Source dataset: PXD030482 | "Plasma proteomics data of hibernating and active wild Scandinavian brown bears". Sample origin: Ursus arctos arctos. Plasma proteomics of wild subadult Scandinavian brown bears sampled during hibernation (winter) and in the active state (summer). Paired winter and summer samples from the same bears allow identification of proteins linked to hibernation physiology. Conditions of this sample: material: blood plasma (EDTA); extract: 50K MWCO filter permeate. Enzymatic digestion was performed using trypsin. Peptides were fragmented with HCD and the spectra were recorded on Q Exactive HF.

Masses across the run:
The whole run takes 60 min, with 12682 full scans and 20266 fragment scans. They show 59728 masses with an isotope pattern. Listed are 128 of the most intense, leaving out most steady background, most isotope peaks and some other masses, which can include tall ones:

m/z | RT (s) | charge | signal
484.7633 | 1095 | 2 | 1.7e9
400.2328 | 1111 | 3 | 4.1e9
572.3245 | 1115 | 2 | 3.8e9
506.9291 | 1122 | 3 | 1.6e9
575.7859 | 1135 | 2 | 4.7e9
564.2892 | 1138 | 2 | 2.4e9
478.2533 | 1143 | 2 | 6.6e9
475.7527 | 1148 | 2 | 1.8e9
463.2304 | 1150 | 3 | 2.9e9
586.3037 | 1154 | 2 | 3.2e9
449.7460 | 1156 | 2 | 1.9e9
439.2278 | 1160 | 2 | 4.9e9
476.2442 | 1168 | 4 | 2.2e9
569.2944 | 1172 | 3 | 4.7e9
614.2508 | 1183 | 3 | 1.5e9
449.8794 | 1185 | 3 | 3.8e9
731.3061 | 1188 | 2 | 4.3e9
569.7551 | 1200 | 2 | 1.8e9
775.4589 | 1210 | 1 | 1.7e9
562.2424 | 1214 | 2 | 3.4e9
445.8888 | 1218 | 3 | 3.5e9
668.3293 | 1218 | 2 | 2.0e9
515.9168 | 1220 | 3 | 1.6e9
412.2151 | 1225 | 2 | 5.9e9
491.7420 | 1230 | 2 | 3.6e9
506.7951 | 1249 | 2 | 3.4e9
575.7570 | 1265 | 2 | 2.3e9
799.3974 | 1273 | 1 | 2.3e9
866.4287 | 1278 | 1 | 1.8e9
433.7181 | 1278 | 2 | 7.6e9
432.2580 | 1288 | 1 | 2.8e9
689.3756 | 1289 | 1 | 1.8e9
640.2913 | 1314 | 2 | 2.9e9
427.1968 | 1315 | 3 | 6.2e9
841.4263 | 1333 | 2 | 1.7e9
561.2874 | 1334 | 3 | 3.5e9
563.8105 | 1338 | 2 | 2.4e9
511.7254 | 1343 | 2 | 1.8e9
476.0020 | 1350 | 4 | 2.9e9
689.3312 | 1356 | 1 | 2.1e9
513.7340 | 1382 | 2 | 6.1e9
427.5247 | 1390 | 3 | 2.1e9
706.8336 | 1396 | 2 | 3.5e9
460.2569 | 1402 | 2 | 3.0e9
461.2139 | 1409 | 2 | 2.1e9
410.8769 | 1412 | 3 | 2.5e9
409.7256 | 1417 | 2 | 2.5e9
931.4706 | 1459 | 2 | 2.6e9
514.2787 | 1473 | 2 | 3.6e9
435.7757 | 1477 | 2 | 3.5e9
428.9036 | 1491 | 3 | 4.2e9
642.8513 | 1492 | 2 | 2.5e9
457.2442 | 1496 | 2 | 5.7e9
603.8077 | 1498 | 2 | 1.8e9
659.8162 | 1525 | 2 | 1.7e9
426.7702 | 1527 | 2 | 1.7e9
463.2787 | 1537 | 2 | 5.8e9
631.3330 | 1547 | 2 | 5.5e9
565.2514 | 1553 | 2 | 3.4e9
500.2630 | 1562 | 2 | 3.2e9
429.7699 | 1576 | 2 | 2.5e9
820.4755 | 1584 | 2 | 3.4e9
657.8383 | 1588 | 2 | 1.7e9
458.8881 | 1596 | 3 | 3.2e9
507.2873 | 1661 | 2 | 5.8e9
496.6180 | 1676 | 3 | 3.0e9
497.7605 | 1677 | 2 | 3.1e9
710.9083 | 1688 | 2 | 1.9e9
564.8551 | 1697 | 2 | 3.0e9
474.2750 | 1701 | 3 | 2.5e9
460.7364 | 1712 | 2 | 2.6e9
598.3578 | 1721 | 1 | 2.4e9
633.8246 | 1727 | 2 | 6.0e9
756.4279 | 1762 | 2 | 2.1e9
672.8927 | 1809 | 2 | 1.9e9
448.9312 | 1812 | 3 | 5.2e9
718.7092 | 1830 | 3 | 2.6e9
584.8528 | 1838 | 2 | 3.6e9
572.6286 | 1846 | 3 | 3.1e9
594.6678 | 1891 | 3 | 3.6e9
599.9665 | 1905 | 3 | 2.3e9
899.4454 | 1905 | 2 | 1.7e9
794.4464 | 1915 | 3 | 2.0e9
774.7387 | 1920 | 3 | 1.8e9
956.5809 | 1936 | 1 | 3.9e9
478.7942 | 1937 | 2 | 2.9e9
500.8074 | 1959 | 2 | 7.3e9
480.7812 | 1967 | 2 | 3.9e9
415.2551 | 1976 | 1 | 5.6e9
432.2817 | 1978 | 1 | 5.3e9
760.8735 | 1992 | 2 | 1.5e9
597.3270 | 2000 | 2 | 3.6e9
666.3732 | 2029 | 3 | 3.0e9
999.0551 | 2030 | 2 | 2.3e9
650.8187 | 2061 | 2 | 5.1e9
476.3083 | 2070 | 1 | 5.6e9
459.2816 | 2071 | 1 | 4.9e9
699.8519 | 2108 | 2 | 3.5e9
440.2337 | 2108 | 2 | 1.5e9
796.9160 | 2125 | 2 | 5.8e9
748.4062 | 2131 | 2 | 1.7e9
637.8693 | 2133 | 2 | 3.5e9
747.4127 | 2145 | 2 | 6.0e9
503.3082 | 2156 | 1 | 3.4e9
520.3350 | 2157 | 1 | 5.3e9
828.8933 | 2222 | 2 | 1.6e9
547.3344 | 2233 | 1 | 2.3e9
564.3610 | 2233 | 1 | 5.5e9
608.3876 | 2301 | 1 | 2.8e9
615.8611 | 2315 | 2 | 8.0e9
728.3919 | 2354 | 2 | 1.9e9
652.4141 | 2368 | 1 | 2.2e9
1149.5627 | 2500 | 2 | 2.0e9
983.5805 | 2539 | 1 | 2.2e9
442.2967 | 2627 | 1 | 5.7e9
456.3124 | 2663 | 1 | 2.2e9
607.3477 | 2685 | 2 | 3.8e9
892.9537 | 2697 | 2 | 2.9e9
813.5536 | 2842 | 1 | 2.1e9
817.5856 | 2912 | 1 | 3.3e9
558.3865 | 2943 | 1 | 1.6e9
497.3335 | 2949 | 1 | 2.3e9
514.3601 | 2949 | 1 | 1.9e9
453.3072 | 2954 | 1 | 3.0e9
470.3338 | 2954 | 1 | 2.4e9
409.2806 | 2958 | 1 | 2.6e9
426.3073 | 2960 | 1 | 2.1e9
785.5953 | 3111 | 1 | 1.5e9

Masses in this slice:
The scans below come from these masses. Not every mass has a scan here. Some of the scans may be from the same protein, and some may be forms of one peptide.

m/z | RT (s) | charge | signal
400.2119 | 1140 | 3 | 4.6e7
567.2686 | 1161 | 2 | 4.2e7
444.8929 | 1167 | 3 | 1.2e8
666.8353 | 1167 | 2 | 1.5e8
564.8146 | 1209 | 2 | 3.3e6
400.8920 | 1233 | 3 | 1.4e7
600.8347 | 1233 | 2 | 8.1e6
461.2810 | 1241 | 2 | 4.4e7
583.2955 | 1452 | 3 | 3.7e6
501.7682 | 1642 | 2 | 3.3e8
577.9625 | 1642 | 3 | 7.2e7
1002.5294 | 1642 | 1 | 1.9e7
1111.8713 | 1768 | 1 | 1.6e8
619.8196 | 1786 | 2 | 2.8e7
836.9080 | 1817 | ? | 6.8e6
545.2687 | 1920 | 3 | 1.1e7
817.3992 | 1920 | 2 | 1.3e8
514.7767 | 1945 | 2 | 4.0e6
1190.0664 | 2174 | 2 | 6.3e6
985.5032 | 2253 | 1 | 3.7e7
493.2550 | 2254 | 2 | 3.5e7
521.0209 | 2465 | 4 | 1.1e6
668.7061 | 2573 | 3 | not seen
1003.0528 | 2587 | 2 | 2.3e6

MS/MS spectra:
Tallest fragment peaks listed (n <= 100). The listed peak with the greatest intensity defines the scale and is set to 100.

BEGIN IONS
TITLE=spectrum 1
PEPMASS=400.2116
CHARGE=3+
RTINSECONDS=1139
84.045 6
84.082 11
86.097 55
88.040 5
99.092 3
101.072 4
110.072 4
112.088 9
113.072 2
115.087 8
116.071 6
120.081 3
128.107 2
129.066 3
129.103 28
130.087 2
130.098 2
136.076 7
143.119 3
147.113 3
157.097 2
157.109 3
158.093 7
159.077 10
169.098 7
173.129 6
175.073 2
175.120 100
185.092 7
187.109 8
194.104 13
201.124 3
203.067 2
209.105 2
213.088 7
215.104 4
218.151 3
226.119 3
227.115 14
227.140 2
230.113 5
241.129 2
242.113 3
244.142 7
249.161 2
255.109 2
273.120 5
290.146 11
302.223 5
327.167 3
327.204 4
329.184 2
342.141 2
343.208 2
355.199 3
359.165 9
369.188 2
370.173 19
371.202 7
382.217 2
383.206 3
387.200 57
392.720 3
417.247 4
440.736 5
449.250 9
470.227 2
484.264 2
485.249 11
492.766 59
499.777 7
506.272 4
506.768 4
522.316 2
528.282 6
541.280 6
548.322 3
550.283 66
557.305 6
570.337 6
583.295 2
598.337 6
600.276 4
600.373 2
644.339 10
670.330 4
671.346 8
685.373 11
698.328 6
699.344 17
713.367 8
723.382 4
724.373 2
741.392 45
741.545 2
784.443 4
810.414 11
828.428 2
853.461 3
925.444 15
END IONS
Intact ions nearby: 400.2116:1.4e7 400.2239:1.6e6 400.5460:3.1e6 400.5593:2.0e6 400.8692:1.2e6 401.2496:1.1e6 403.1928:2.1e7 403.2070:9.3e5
Peptide matches:
1. VS(fo)SRPSGIPDR - weak, 60%
2. VSS(fo)RPSGIPDR - very weak, 25%
Localization is not certain.
What each peak is, assuming the first:
86.097: imm(L/I)
88.040: imm(D)
112.088: imm(R-NH3)
157.097: int(PS-CO)
157.109: y1-H2O
158.093: y1-NH3
175.073: int(S(fo)S-CO)
175.120: y1
185.092: int(PS)
187.109: a2
194.104: y3++
203.067: int(S(fo)S)
213.088: int(PD)
215.104: b2
242.113: int(PSG)
244.142: int(SR)
273.120: y2-NH3
290.146: y2
355.199: int(PSGI)
369.188: y3-H2O
370.173: y3-NH3
371.202: y7++
387.200: y3
440.736: y8-NH3++
449.250: y8++
492.766: y9++
541.280: y10-H2O++
550.283: y10++
557.305: y5
644.339: y6
671.346: a7
699.344: b7
723.382: y7-H2O
741.392: y7

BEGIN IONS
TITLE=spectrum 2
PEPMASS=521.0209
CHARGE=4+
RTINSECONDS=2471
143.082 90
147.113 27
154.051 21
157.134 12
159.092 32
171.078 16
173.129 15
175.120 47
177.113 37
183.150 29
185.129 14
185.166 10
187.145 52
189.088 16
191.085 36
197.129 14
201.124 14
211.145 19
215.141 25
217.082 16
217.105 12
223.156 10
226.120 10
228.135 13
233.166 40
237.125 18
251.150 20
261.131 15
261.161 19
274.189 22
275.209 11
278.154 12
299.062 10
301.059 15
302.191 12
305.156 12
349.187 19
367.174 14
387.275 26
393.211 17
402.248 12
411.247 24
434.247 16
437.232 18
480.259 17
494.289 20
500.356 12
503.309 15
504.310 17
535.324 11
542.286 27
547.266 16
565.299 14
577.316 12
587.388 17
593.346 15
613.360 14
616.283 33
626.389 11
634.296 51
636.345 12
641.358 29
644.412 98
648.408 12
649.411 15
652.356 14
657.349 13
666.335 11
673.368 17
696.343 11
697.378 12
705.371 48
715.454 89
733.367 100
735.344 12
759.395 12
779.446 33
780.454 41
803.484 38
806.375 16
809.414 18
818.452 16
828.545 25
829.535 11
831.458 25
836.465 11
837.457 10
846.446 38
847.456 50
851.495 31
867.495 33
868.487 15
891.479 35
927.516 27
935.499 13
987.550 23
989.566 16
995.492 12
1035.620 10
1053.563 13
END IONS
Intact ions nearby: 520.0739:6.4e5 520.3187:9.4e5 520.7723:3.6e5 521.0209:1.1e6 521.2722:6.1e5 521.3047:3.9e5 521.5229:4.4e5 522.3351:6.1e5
Peptide matches:
1. SMDTITQHLWP(ox)LVMHVR with an M+1 precursor - weak, 50%
2. SMDTITQHLWPLVM(ox)HVR with an M+1 precursor - very weak, 10%
3. SMDTITQHLW(ox)PLVMHVR with an M+1 precursor - very weak, 5%
Localization is not certain.
What each peak is, assuming the first:
159.092: imm(W)
175.120: y1
191.085: a2
274.189: y2
411.247: y3
434.247: y7++
542.286: y4
641.358: y5
652.356: y10++
867.495: y7
1053.563: y8

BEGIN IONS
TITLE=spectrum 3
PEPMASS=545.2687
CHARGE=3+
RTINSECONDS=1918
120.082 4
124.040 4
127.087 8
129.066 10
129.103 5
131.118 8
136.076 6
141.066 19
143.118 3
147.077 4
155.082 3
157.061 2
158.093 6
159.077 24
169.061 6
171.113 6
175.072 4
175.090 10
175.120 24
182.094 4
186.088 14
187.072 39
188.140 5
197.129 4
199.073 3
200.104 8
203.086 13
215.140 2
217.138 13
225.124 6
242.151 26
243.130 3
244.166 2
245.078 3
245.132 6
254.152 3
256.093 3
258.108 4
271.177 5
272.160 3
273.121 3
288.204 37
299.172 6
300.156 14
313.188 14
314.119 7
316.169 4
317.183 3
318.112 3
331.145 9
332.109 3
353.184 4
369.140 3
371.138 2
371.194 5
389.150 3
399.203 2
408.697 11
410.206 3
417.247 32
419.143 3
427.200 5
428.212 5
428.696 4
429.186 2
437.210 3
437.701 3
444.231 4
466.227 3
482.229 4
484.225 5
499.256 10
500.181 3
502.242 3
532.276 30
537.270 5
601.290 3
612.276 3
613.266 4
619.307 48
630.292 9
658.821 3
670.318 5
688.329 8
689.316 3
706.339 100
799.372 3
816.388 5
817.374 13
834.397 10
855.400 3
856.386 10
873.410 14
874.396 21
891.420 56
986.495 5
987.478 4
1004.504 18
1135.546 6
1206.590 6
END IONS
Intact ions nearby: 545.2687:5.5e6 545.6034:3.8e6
Peptide matches:
1. GELQAMLGQSSDELR - very strong, 99%
What each peak is:
143.118: int(LG-CO)
147.077: int(SS-CO)
157.061: int(SS-H2O)
158.093: y1-NH3
159.077: a2
169.061: b2-H2O
171.113: int(LG)
175.072: int(SS)
175.090: int(AM-CO)
175.120: y1
186.088: int(GQ)
187.072: b2
200.104: int(QA)
203.086: int(AM)
217.138: int(ML-CO)
242.151: int(LQ)
245.078: int(DE)
245.132: int(ML)
271.177: y2-NH3
272.160: a3
273.121: int(GQS)
288.204: y2
299.172: int(LGQ)
300.156: b3
313.188: int(LQA)
316.169: int(AML)
331.145: int(QAM)
332.109: int(SDE)
353.184: int(ELQ-H2O)
371.194: int(ELQ)
408.697: y7-H2O++
410.206: b4-H2O
417.247: y3
419.143: int(SSDE)
428.212: b4
437.210: y8-H2O++
437.701: y8-NH3++
444.231: int(LQAM)
482.229: b5-NH3
499.256: b5
532.276: y4
613.266: b6-NH3
619.307: y5
630.292: b6
658.821: y12-H2O++
688.329: y6-H2O
689.316: y6-NH3
706.339: y6
816.388: y7-H2O
817.374: y7-NH3
834.397: y7
873.410: y8-H2O
874.396: y8-NH3
891.420: y8
986.495: y9-H2O
987.478: y9-NH3
1004.504: y9
1135.546: y10
1206.590: y11

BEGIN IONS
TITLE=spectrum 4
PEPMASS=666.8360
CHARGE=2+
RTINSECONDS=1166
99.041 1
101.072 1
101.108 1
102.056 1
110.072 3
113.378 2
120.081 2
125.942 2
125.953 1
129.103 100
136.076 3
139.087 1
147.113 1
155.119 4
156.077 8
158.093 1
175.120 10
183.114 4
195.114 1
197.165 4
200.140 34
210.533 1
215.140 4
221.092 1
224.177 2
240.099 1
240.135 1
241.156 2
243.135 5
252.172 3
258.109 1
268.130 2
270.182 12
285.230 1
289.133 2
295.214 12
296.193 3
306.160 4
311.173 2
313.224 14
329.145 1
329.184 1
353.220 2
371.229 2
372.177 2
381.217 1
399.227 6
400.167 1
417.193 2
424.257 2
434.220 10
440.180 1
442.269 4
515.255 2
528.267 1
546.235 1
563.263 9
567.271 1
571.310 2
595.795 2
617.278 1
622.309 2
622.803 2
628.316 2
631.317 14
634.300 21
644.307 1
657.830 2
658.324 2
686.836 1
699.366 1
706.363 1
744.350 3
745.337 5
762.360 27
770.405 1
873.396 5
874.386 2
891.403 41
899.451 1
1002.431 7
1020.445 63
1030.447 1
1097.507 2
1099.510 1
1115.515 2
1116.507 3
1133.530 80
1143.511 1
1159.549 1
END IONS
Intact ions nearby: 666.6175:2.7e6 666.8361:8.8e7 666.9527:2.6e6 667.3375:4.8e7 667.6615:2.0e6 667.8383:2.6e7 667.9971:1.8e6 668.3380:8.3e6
Peptide matches:
1. AKLEEQAEQMR - very strong, 99%
What each peak is:
101.072: imm(Q)
101.108: imm(K)
102.056: imm(E)
158.093: y1-NH3
175.120: y1
183.114: b2-NH3
200.140: b2
215.140: int(LE-CO)
240.099: int(EQ-H2O)
243.135: int(LE)
258.109: int(EQ)
285.230: a3
289.133: y2-NH3
295.214: b3-H2O
306.160: y2
313.224: b3
329.145: int(EQA)
353.220: int(KLE-H2O)
371.229: int(KLE)
372.177: int(LEE)
417.193: y3-NH3
424.257: b4-H2O
434.220: y3
442.269: b4
546.235: y4-NH3
563.263: y4
567.271: y9++
571.310: b5
617.278: y5-NH3
622.309: y10-H2O++
622.803: y10-NH3++
631.317: y10++
634.300: y5
657.830: precursor-H2O++
658.324: precursor-NH3++
699.366: b6
744.350: y6-H2O
745.337: y6-NH3
762.360: y6
770.405: b7
873.396: y7-H2O
891.403: y7
899.451: b8
1002.431: y8-H2O
1020.445: y8
1115.515: y9-H2O
1116.507: y9-NH3
1133.530: y9

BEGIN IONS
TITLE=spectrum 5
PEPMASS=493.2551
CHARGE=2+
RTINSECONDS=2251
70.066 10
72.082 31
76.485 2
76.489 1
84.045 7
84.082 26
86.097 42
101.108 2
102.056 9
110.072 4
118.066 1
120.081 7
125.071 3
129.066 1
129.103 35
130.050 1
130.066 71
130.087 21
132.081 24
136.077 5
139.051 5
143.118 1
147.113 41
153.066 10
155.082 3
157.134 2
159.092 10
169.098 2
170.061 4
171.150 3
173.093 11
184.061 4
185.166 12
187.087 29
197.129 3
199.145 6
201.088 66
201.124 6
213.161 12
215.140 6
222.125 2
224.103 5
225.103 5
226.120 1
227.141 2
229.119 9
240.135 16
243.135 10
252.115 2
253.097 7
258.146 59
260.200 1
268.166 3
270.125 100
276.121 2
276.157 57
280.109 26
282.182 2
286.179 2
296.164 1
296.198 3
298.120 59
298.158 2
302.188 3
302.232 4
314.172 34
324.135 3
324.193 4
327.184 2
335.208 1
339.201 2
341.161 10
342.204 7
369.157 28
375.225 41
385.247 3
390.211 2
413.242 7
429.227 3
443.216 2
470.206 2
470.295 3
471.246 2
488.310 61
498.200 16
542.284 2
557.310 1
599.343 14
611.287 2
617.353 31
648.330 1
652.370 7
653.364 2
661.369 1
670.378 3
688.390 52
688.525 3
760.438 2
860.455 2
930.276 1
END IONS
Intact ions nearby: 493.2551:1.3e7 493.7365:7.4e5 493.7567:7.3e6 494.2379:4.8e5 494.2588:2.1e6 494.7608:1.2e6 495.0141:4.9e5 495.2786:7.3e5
Peptide matches:
1. (pyro)-QWAELVEK - very strong, 99%
What each peak is:
72.082: imm(V)
84.045: a1
84.082: imm(K-NH3)
86.097: imm(L/I)
101.108: imm(K)
102.056: imm(E)
129.103: y1-H2O
130.087: y1-NH3
147.113: y1
159.092: imm(W)
173.093: int(AE-CO)
185.166: int(LV-CO)
201.088: int(AE)
201.124: int(VE-CO)
213.161: int(LV)
215.140: int(EL-CO)
229.119: int(VE)
243.135: int(EL)
258.146: y2-H2O
270.125: a2
276.157: y2
280.109: b2-H2O
296.164: int(AEL-H2O)
298.120: b2
314.172: int(AEL)
324.193: int(ELV-H2O)
341.161: a3
342.204: int(ELV)
369.157: b3
375.225: y3
413.242: int(AELV)
429.227: y7-NH3++
470.206: a4
470.295: y4-H2O
471.246: int(ELVE)
488.310: y4
498.200: b4
599.343: y5-H2O
611.287: b5
617.353: y5
670.378: y6-H2O
688.390: y6

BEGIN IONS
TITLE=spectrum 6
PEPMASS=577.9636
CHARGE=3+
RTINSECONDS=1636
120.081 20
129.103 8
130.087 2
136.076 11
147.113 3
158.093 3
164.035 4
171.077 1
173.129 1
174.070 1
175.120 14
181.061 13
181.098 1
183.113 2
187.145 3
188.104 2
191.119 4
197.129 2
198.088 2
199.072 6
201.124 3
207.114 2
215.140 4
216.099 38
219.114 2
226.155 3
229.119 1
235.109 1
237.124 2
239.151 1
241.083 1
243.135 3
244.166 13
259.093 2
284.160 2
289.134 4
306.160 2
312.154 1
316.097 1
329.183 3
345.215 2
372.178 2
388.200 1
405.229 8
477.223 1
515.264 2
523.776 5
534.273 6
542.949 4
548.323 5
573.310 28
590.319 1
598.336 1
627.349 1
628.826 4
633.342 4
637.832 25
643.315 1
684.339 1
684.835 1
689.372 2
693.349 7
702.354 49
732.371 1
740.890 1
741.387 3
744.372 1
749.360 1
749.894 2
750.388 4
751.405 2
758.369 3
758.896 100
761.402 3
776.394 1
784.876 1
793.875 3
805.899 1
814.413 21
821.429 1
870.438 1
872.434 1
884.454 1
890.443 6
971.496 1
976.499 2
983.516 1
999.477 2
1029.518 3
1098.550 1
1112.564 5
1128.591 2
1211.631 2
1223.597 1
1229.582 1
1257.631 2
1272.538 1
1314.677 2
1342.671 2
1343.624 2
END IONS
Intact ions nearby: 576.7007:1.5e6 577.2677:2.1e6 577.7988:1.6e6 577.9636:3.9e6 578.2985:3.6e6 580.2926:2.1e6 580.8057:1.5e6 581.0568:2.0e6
Peptide matches:
1. SQLEEVREQVEVMR - very strong, 99%
What each peak is:
158.093: y1-NH3
175.120: y1
188.104: a2
198.088: b2-H2O
199.072: b2-NH3
201.124: int(EV-CO)
215.140: int(LE-CO)
216.099: b2
229.119: int(EV)
241.083: int(EE-H2O)
243.135: int(LE)
259.093: int(EE)
289.134: y2-NH3
306.160: y2
312.154: b3-NH3
329.183: b3
372.178: int(LEE)
388.200: y3-NH3
405.229: y3
515.264: y8-NH3++
523.776: y8++
534.273: y4
573.310: y9++
628.826: y10-H2O++
633.342: y5
637.832: y10++
693.349: y11-H2O++
702.354: y11++
744.372: y6-NH3
749.894: y12-H2O++
750.388: y12-NH3++
758.896: y12++
761.402: y6
814.413: y13-NH3++
872.434: y7-H2O
890.443: y7
1029.518: y8-NH3
1128.591: y9-NH3
1257.631: y10-NH3

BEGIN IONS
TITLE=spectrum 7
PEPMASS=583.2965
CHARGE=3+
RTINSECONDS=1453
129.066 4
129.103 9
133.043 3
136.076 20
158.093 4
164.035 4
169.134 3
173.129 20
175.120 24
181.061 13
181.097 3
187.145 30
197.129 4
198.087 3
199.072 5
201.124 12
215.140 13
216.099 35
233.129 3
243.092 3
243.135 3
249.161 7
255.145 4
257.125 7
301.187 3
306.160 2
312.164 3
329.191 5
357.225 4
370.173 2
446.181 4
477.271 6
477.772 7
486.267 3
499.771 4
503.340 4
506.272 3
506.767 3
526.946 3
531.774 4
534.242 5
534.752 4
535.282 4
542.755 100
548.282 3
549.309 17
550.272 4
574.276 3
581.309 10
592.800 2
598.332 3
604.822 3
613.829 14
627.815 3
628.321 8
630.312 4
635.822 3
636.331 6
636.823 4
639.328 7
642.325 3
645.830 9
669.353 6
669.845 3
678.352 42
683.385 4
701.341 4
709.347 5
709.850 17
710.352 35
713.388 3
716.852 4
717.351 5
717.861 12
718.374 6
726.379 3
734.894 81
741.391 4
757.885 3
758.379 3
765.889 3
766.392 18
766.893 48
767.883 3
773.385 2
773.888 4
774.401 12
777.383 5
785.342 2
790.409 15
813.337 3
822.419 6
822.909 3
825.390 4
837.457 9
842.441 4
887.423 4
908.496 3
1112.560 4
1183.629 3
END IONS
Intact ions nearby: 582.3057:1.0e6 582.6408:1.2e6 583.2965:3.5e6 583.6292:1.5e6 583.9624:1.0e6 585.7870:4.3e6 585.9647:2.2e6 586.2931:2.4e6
Compared with scan 6, this peptide measures about 16.00 Da heavier. Shared peaks include scan 6's b2 and y1. Shifted by that mass, divided by the ion's charge: scan 6's y4 to 550.272, y8++ to 531.774, y9++ to 581.309, y10++ to 645.830, y11++ to 710.352.
Peptide matches:
1. SQLEEVREQVEVM(ox)R - very strong, 99%
What each peak is:
158.093: y1-NH3
175.120: y1
198.087: b2-H2O
199.072: b2-NH3
216.099: b2
301.187: a3
357.225: y3-CH4SO
486.267: y4-CH4SO
499.771: y8-CH4SO++
531.774: y8++
549.309: y9-CH4SO++
550.272: y4
581.309: y9++
613.829: y10-CH4SO++
636.823: y10-H2O++
645.830: y10++
678.352: y11-CH4SO++
701.341: y11-H2O++
710.352: y11++
734.894: y12-CH4SO++
757.885: y12-H2O++
758.379: y12-NH3++
766.893: y12++
842.441: b7

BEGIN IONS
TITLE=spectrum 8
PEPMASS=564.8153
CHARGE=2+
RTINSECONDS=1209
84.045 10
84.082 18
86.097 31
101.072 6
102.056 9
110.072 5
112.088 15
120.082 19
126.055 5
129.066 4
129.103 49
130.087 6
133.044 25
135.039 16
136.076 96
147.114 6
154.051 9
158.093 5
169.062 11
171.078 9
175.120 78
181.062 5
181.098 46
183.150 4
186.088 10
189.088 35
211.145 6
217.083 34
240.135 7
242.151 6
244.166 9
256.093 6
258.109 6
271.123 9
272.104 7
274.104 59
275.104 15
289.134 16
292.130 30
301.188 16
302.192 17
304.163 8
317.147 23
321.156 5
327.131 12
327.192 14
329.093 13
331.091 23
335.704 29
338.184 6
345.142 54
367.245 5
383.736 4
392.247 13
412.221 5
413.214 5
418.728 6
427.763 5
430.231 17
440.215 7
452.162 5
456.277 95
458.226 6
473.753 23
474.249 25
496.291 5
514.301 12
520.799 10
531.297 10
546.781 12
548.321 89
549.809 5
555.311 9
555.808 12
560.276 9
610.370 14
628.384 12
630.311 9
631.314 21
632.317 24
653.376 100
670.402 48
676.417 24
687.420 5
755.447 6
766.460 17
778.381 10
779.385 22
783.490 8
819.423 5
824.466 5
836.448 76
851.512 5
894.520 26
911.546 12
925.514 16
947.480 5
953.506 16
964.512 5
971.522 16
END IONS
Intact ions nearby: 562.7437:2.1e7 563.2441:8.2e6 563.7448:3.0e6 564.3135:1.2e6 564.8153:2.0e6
Peptide matches:
1. SEGALPLRER with an M+1 precursor - very strong, 99%
What each peak is:
84.045: imm(E-H2O)
86.097: imm(L/I)
101.072: int(GA-CO)
102.056: imm(E)
112.088: imm(R-NH3)
129.066: int(GA)
158.093: y1-NH3
175.120: y1
183.150: int(LP-CO)
189.088: a2
211.145: int(LP)
217.083: b2
242.151: int(GAL)
256.093: b3-H2O
258.109: int(EGA)
274.104: b3
304.163: y2
317.147: a4
327.131: b4-H2O
327.192: y5-NH3++
335.704: y5++
345.142: b4
367.245: int(PLR)
383.736: y6-NH3++
392.247: y6++
427.763: y7++
430.231: a5
440.215: b5-H2O
456.277: y8++
458.226: b5
496.291: int(PLRE)
520.799: y9++
555.311: precursor-H2O++
555.808: precursor-H2O++ M+1
653.376: y5-NH3
670.402: y5
766.460: y6-NH3
783.490: y6
824.466: b8
894.520: y8-NH3
911.546: y8
925.514: a9
953.506: b9

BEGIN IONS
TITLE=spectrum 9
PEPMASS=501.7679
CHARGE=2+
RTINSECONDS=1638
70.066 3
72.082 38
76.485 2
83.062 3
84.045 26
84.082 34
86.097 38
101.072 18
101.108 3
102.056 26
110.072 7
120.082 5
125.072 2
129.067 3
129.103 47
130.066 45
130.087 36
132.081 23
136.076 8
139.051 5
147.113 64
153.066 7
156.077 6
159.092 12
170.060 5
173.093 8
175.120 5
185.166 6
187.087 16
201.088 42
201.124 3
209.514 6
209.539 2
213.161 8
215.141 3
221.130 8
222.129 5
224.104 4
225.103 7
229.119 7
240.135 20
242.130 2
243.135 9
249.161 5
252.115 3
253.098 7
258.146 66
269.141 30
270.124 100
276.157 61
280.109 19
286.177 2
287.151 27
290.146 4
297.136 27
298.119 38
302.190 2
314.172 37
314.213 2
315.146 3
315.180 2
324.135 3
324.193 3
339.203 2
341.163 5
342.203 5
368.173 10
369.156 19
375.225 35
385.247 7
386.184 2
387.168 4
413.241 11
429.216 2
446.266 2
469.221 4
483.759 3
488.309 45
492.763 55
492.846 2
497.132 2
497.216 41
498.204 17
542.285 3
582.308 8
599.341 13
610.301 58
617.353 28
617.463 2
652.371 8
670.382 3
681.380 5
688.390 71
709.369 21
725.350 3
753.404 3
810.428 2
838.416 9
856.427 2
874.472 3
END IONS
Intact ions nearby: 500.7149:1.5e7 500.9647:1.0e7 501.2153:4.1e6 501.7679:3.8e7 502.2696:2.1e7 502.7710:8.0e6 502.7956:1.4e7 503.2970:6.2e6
Against scan 5, the neutral mass is about 17.03 Da heavier. Shared peaks include scan 5's y1, y2, y3, y4, y5 and y6. Shifted by that mass: scan 5's b2 to 315.146, b3 to 386.184.
Peptide matches:
1. QWAELVEK - very strong, 99%
What each peak is:
72.082: imm(V)
84.045: imm(E-H2O)
84.082: imm(K-NH3)
86.097: imm(L/I)
101.072: a1
101.108: imm(K)
102.056: imm(E)
129.103: y1-H2O
130.087: y1-NH3
147.113: y1
159.092: imm(W)
173.093: int(AE-CO)
185.166: int(LV-CO)
201.088: int(AE)
201.124: int(VE-CO)
213.161: int(LV)
215.141: int(EL-CO)
229.119: int(VE)
243.135: int(EL)
258.146: y2-H2O
276.157: y2
287.151: a2
297.136: b2-H2O
298.119: b2-NH3
314.172: int(AEL)
315.146: b2
324.193: int(ELV-H2O)
342.203: int(ELV)
368.173: b3-H2O
369.156: b3-NH3
375.225: y3
386.184: b3
387.168: int(WAE)
413.241: int(AELV)
488.309: y4
492.763: precursor-H2O++
497.216: b4-H2O
498.204: b4-NH3
599.341: y5-H2O
610.301: b5-H2O
617.353: y5
670.382: y6-H2O
688.390: y6
709.369: b6-H2O
838.416: b7-H2O
856.427: b7
874.472: y7

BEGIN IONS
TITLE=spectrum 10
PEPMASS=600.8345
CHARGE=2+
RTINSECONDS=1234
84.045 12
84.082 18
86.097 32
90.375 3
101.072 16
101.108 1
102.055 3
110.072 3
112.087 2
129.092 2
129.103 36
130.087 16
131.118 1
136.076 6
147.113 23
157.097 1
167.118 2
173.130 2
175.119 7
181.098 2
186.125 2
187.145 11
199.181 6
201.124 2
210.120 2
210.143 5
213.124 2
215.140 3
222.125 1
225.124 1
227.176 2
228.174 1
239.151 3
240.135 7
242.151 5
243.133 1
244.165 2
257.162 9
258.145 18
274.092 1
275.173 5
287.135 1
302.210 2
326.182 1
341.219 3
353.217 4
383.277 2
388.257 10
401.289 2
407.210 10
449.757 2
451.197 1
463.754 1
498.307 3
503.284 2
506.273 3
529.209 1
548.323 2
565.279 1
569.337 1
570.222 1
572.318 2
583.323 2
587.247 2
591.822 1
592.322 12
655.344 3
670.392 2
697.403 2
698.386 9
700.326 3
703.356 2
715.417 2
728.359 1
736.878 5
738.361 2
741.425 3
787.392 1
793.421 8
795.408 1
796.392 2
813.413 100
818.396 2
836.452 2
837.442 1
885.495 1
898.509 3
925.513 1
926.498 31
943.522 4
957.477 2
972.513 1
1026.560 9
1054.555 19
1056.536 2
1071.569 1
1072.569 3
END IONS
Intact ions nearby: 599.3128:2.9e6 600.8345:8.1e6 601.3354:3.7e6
Peptide matches:
1. LLRDAEDLQK - very strong, 99%
What each peak is:
84.045: imm(E-H2O)
84.082: imm(K-NH3)
86.097: imm(L/I)
101.072: imm(Q)
101.108: imm(K)
102.055: imm(E)
112.087: imm(R-NH3)
129.103: y1-H2O
130.087: y1-NH3
147.113: y1
199.181: a2
227.176: b2
242.151: int(LQ)
257.162: y2-H2O
258.145: y2-NH3
275.173: y2
383.277: b3
388.257: y3
407.210: b7++
463.754: b8++
498.307: b4
503.284: y4
569.337: b5
592.322: precursor-NH3++
670.392: a6
698.386: b6
795.408: b7-H2O
796.392: b7-NH3
813.413: b7
818.396: y7
898.509: a8
926.498: b8
957.477: y8-NH3
1026.560: a9
1054.555: b9

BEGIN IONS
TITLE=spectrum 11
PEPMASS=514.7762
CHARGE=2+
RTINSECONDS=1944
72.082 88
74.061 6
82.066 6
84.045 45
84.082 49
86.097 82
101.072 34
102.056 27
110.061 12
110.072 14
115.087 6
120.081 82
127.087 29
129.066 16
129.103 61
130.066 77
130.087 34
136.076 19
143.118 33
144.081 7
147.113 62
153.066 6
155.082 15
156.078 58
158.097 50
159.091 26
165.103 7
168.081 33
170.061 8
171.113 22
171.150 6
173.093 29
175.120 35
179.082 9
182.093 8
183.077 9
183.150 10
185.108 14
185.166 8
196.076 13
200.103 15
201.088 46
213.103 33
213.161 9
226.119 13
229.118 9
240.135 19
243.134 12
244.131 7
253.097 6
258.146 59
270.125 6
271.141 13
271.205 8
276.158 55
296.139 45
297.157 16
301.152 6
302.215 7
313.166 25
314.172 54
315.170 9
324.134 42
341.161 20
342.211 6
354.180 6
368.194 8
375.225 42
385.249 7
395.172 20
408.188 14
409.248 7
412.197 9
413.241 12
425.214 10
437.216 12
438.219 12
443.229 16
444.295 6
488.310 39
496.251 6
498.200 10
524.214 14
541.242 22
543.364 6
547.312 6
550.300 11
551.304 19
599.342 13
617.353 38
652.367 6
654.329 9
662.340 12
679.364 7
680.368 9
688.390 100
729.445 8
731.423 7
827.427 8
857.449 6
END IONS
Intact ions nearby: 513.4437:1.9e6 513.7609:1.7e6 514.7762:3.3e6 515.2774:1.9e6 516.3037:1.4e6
Against scan 9, the neutral mass is about 26.02 Da heavier. The peaks in common include scan 9's y1, y2, y3, y4, y5 and y6. Shifted by that mass: that scan's b2 to 341.161, b3 to 412.197.
Peptide matches:
1. (+26)-QWAELVEK - strong, 90%
What each peak is:
72.082: imm(V)
84.045: imm(E-H2O)
84.082: imm(K-NH3)
86.097: imm(L/I)
101.072: imm(Q)
102.056: imm(E)
127.087: a1
129.103: y1-H2O
130.087: y1-NH3
147.113: y1
155.082: b1
159.091: imm(W)
258.146: y2-H2O
276.158: y2
313.166: a2
314.172: int(AEL)
324.134: b2-NH3
341.161: b2
375.225: y3
395.172: b3-NH3
412.197: b3
413.241: int(AELV)
488.310: y4
524.214: b4-NH3
541.242: b4
599.342: y5-H2O
617.353: y5
654.329: b5
688.390: y6
857.449: y7-NH3

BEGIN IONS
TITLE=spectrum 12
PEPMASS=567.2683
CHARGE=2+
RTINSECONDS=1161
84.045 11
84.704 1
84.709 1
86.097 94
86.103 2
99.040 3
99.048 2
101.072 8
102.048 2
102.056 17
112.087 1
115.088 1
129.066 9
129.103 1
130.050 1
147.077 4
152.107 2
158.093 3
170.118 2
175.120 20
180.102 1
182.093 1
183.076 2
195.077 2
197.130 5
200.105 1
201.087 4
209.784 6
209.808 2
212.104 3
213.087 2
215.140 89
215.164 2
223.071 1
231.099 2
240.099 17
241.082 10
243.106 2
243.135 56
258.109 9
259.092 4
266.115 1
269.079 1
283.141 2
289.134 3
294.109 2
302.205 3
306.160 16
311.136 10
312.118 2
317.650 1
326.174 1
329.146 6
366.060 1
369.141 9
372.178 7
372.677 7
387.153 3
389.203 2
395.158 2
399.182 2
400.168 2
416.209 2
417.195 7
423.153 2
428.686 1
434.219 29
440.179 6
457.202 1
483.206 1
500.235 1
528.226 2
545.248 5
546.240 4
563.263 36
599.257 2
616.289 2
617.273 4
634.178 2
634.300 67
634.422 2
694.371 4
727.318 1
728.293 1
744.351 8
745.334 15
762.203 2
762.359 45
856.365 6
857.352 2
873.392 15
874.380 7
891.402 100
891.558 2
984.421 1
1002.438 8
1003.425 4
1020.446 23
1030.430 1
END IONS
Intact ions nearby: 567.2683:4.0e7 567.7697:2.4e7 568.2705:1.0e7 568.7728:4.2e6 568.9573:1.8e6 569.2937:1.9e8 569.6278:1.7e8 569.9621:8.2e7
Relative to scan 4, this peptide measures about 199.14 Da lighter. Shared peaks include scan 4's y1, y2, y3, y4, y5, y6, y7 and y8. Shifted by that mass: that scan's b4 to 243.135 (b2 here), b5 to 372.178 (b3 here), b6 to 500.235 (b4 here).
Peptide matches:
1. LEEQAEQMR - very strong, 99%
What each peak is:
84.045: imm(E-H2O)
86.097: imm(L/I)
101.072: imm(Q)
102.056: imm(E)
112.087: imm(R-NH3)
158.093: y1-NH3
175.120: y1
183.076: int(AE-H2O)
200.105: int(QA)
201.087: int(AE)
215.140: a2
231.099: int(EE-CO)
240.099: int(EQ-H2O)
241.082: int(EE-H2O)
243.135: b2
258.109: int(EQ)
259.092: int(EE)
289.134: y2-NH3
306.160: y2
311.136: int(EQA-H2O)
317.650: y5++
329.146: int(EQA)
369.141: int(EEQ-H2O)
372.178: b3
372.677: y6-H2O++
387.153: int(EEQ)
416.209: y3-H2O
417.195: y3-NH3
434.219: y3
483.206: b4-NH3
500.235: b4
545.248: y4-H2O
546.240: y4-NH3
563.263: y4
616.289: y5-H2O
617.273: y5-NH3
634.300: y5
744.351: y6-H2O
745.334: y6-NH3
762.359: y6
873.392: y7-H2O
874.380: y7-NH3
891.402: y7
1002.438: y8-H2O
1003.425: y8-NH3
1020.446: y8

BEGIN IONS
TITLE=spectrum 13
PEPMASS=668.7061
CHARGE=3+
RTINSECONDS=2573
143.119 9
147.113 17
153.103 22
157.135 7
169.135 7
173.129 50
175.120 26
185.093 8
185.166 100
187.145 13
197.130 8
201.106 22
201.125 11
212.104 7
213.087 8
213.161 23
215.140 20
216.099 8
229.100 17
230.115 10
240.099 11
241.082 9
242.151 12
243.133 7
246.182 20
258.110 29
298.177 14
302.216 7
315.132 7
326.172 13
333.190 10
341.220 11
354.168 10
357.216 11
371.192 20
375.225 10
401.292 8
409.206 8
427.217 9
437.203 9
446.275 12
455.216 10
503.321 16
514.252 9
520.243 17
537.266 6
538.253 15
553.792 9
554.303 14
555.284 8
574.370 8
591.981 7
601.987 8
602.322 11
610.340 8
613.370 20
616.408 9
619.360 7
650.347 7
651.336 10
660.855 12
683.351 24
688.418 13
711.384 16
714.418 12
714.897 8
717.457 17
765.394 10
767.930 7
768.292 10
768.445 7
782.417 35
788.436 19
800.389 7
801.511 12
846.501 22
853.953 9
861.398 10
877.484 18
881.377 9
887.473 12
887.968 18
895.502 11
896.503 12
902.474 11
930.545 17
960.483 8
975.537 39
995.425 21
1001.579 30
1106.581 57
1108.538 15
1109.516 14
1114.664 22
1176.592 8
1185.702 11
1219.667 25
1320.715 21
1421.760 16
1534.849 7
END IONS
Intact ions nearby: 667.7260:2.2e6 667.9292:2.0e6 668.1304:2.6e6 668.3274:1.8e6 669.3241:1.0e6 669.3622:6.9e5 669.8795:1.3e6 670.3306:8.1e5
Peptide matches:
1. VIQELTTLMEETLKEVK - very strong, 99%
What each peak is:
147.113: y1
185.166: a2
213.161: b2
246.182: y2
341.220: b3
357.216: y3-H2O
371.192: int(IQE)
375.225: y3
503.321: y4
553.792: y9++
610.340: y10++
616.408: y5
660.855: y11++
711.384: y12++
717.457: y6
767.930: y13++
846.501: y7
887.473: y15-H2O++
887.968: y15-NH3++
975.537: y8
1106.581: y9
1219.667: y10
1320.715: y11
1421.760: y12
1534.849: y13

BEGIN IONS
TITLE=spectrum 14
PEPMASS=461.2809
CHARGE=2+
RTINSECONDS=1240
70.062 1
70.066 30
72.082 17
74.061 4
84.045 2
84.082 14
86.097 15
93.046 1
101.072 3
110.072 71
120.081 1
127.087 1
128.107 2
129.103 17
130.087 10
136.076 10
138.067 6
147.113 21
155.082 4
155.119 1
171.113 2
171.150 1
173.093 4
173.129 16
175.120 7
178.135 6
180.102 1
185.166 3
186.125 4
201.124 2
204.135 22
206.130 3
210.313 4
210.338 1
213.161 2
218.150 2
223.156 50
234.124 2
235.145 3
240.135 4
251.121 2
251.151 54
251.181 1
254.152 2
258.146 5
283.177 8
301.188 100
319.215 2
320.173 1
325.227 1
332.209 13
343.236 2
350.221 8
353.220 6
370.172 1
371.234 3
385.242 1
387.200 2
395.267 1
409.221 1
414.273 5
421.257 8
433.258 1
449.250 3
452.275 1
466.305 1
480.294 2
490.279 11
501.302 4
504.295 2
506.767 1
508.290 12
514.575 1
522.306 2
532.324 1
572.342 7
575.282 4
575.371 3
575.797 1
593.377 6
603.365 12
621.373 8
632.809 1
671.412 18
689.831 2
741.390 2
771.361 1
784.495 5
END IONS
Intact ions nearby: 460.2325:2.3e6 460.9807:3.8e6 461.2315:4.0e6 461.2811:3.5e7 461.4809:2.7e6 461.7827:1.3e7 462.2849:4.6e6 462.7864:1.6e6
Peptide matches:
1. HLVASLPGK - very strong, 99%
What each peak is:
70.066: imm(P)
72.082: imm(V)
84.082: imm(K-NH3)
86.097: imm(L/I)
110.072: imm(H)
127.087: int(PG-CO)
129.103: y1-H2O
130.087: y1-NH3
147.113: y1
155.082: int(PG)
171.113: int(VA)
173.129: int(SL-CO)
185.166: int(LV-CO)
186.125: y2-H2O
201.124: int(SL)
204.135: y2
213.161: int(LV)
223.156: a2
240.135: int(VAS-H2O)
251.151: b2
258.146: int(VAS)
283.177: y3-H2O
301.188: y3
332.209: b3-H2O
350.221: b3
414.273: y4
421.257: b4
452.275: precursor-H2O++
480.294: a5
490.279: b5-H2O
501.302: y5
508.290: b5
572.342: y6
593.377: a6
603.365: b6-H2O
621.373: b6
671.412: y7
784.495: y8

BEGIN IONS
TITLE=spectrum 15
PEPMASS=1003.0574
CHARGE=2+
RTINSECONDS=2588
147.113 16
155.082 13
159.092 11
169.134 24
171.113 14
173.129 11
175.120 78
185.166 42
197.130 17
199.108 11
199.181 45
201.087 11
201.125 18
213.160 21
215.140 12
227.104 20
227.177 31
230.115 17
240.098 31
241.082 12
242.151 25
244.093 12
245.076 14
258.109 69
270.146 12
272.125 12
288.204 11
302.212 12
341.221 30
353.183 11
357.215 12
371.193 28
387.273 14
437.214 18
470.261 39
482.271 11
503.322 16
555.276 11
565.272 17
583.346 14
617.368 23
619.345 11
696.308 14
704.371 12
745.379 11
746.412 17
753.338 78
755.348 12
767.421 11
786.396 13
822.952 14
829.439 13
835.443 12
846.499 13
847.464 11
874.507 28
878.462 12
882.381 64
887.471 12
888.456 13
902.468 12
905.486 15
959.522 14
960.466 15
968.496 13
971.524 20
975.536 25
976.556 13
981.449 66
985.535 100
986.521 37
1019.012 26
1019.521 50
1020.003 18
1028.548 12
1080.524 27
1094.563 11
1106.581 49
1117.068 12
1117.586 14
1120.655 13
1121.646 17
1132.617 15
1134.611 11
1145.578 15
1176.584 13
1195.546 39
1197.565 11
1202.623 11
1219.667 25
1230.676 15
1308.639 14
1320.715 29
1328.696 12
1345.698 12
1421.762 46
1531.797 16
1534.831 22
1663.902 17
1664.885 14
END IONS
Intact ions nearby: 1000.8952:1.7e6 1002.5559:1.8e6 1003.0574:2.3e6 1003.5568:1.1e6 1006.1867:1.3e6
Peptide matches:
1. VIQELTTLMEETLKEVK with an M+1 precursor - very strong, 99%
What each peak is:
147.113: y1
185.166: a2
213.160: b2
341.221: b3
353.183: int(IQE-H2O)
357.215: y3-H2O
371.193: int(IQE)
470.261: b4
503.322: y4
583.346: b5
846.499: y7
887.471: y15-H2O++
975.536: y8
1106.581: y9
1202.623: y10-NH3
1219.667: y10
1320.715: y11
1421.762: y12
1534.831: y13
1663.902: y14

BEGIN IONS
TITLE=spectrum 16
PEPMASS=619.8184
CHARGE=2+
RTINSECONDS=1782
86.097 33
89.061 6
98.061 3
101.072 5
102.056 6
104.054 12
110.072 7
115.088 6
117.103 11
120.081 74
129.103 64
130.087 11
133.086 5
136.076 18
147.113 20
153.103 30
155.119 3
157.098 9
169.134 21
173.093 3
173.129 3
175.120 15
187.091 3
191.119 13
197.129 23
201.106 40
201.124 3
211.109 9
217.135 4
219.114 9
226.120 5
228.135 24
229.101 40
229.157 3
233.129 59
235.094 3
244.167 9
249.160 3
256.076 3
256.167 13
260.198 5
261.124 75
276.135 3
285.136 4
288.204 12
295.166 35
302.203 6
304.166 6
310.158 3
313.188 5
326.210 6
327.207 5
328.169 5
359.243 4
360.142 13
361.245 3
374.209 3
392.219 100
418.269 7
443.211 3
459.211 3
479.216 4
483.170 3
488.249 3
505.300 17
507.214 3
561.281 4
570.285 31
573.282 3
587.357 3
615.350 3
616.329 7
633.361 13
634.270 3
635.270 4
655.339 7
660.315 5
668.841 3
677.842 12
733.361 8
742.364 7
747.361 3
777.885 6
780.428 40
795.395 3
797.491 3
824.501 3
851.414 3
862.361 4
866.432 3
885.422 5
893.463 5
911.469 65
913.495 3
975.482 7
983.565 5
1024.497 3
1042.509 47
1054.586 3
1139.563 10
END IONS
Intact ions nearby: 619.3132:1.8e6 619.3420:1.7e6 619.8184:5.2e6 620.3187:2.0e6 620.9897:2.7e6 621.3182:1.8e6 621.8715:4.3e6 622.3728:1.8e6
Peptide matches:
1. VPMMFQSGTIK - very strong, 99%
What each peak is:
86.097: imm(L/I)
101.072: imm(Q)
104.054: imm(M)
120.081: imm(F)
129.103: y1-H2O
130.087: y1-NH3
147.113: y1
169.134: a2
197.129: b2
260.198: y2
310.158: b3-H2O
328.169: b3
360.142: int(PMM)
361.245: y3
418.269: y4
459.211: b4
505.300: y5
507.214: int(PMMF)
561.281: y10-H2O++
570.285: y10++
615.350: y6-H2O
616.329: y6-NH3
633.361: y6
635.270: int(PMMFQ)
780.428: y7
893.463: y8-H2O
911.469: y8
1024.497: y9-H2O
1042.509: y9
1139.563: y10

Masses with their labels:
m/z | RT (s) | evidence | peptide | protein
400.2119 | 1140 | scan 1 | VS(fo)SRPSGIPDR (site uncertain) | Ig-like domain-containing protein (A0A452RJI3)
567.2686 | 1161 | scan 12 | LEEQAEQMR | APOE
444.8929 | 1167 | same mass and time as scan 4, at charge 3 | AKLEEQAEQMR | APOE
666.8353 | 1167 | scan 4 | AKLEEQAEQMR | APOE
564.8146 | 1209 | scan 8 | SEGALPLRER with an M+1 precursor | APOE
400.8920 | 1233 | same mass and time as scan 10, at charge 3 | LLRDAEDLQK | APOE
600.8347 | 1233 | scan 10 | LLRDAEDLQK | APOE
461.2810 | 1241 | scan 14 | HLVASLPGK | Serpina6
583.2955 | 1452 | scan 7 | SQLEEVREQVEVM(ox)R | APOE
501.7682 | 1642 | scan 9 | QWAELVEK | APOE
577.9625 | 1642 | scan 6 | SQLEEVREQVEVMR | APOE
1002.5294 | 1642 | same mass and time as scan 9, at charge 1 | QWAELVEK | APOE
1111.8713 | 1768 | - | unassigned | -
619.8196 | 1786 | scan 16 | VPMMFQSGTIK | Serpina6
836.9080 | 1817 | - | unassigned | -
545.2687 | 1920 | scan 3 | GELQAMLGQSSDELR | APOE
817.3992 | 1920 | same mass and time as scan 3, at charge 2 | GELQAMLGQSSDELR | APOE
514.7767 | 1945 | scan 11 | (+26)-QWAELVEK | APOE
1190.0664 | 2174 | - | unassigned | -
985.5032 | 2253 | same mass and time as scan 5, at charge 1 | (pyro)-QWAELVEK | APOE
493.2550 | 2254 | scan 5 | (pyro)-QWAELVEK | APOE
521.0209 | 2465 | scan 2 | SMDTITQHLWP(ox)LVMHVR with an M+1 precursor (uncertain) | APOE, if the peptide is right
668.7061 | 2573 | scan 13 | VIQELTTLMEETLKEVK | APOE
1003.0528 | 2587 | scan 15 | VIQELTTLMEETLKEVK with an M+1 precursor | APOE

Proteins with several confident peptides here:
- Scans 3, 4, 5, 6, 7, 8, 9, 10, 11, 12, 13 and 15: 8 peptides of Apolipoprotein E (APOE, A0A384BKM2, Ursus maritimus). These scans cover residues 80-96, 144-158, 172-181, 221-230, 251-275 and 299-306 of its 323 residues. Scan 2 may belong here too.
- Scans 14 and 16: 2 peptides of Corticosteroid-binding globulin (Serpina6, B2D1U1, Ursus arctos). These scans cover residues 52-60 and 231-241 of its 405 residues.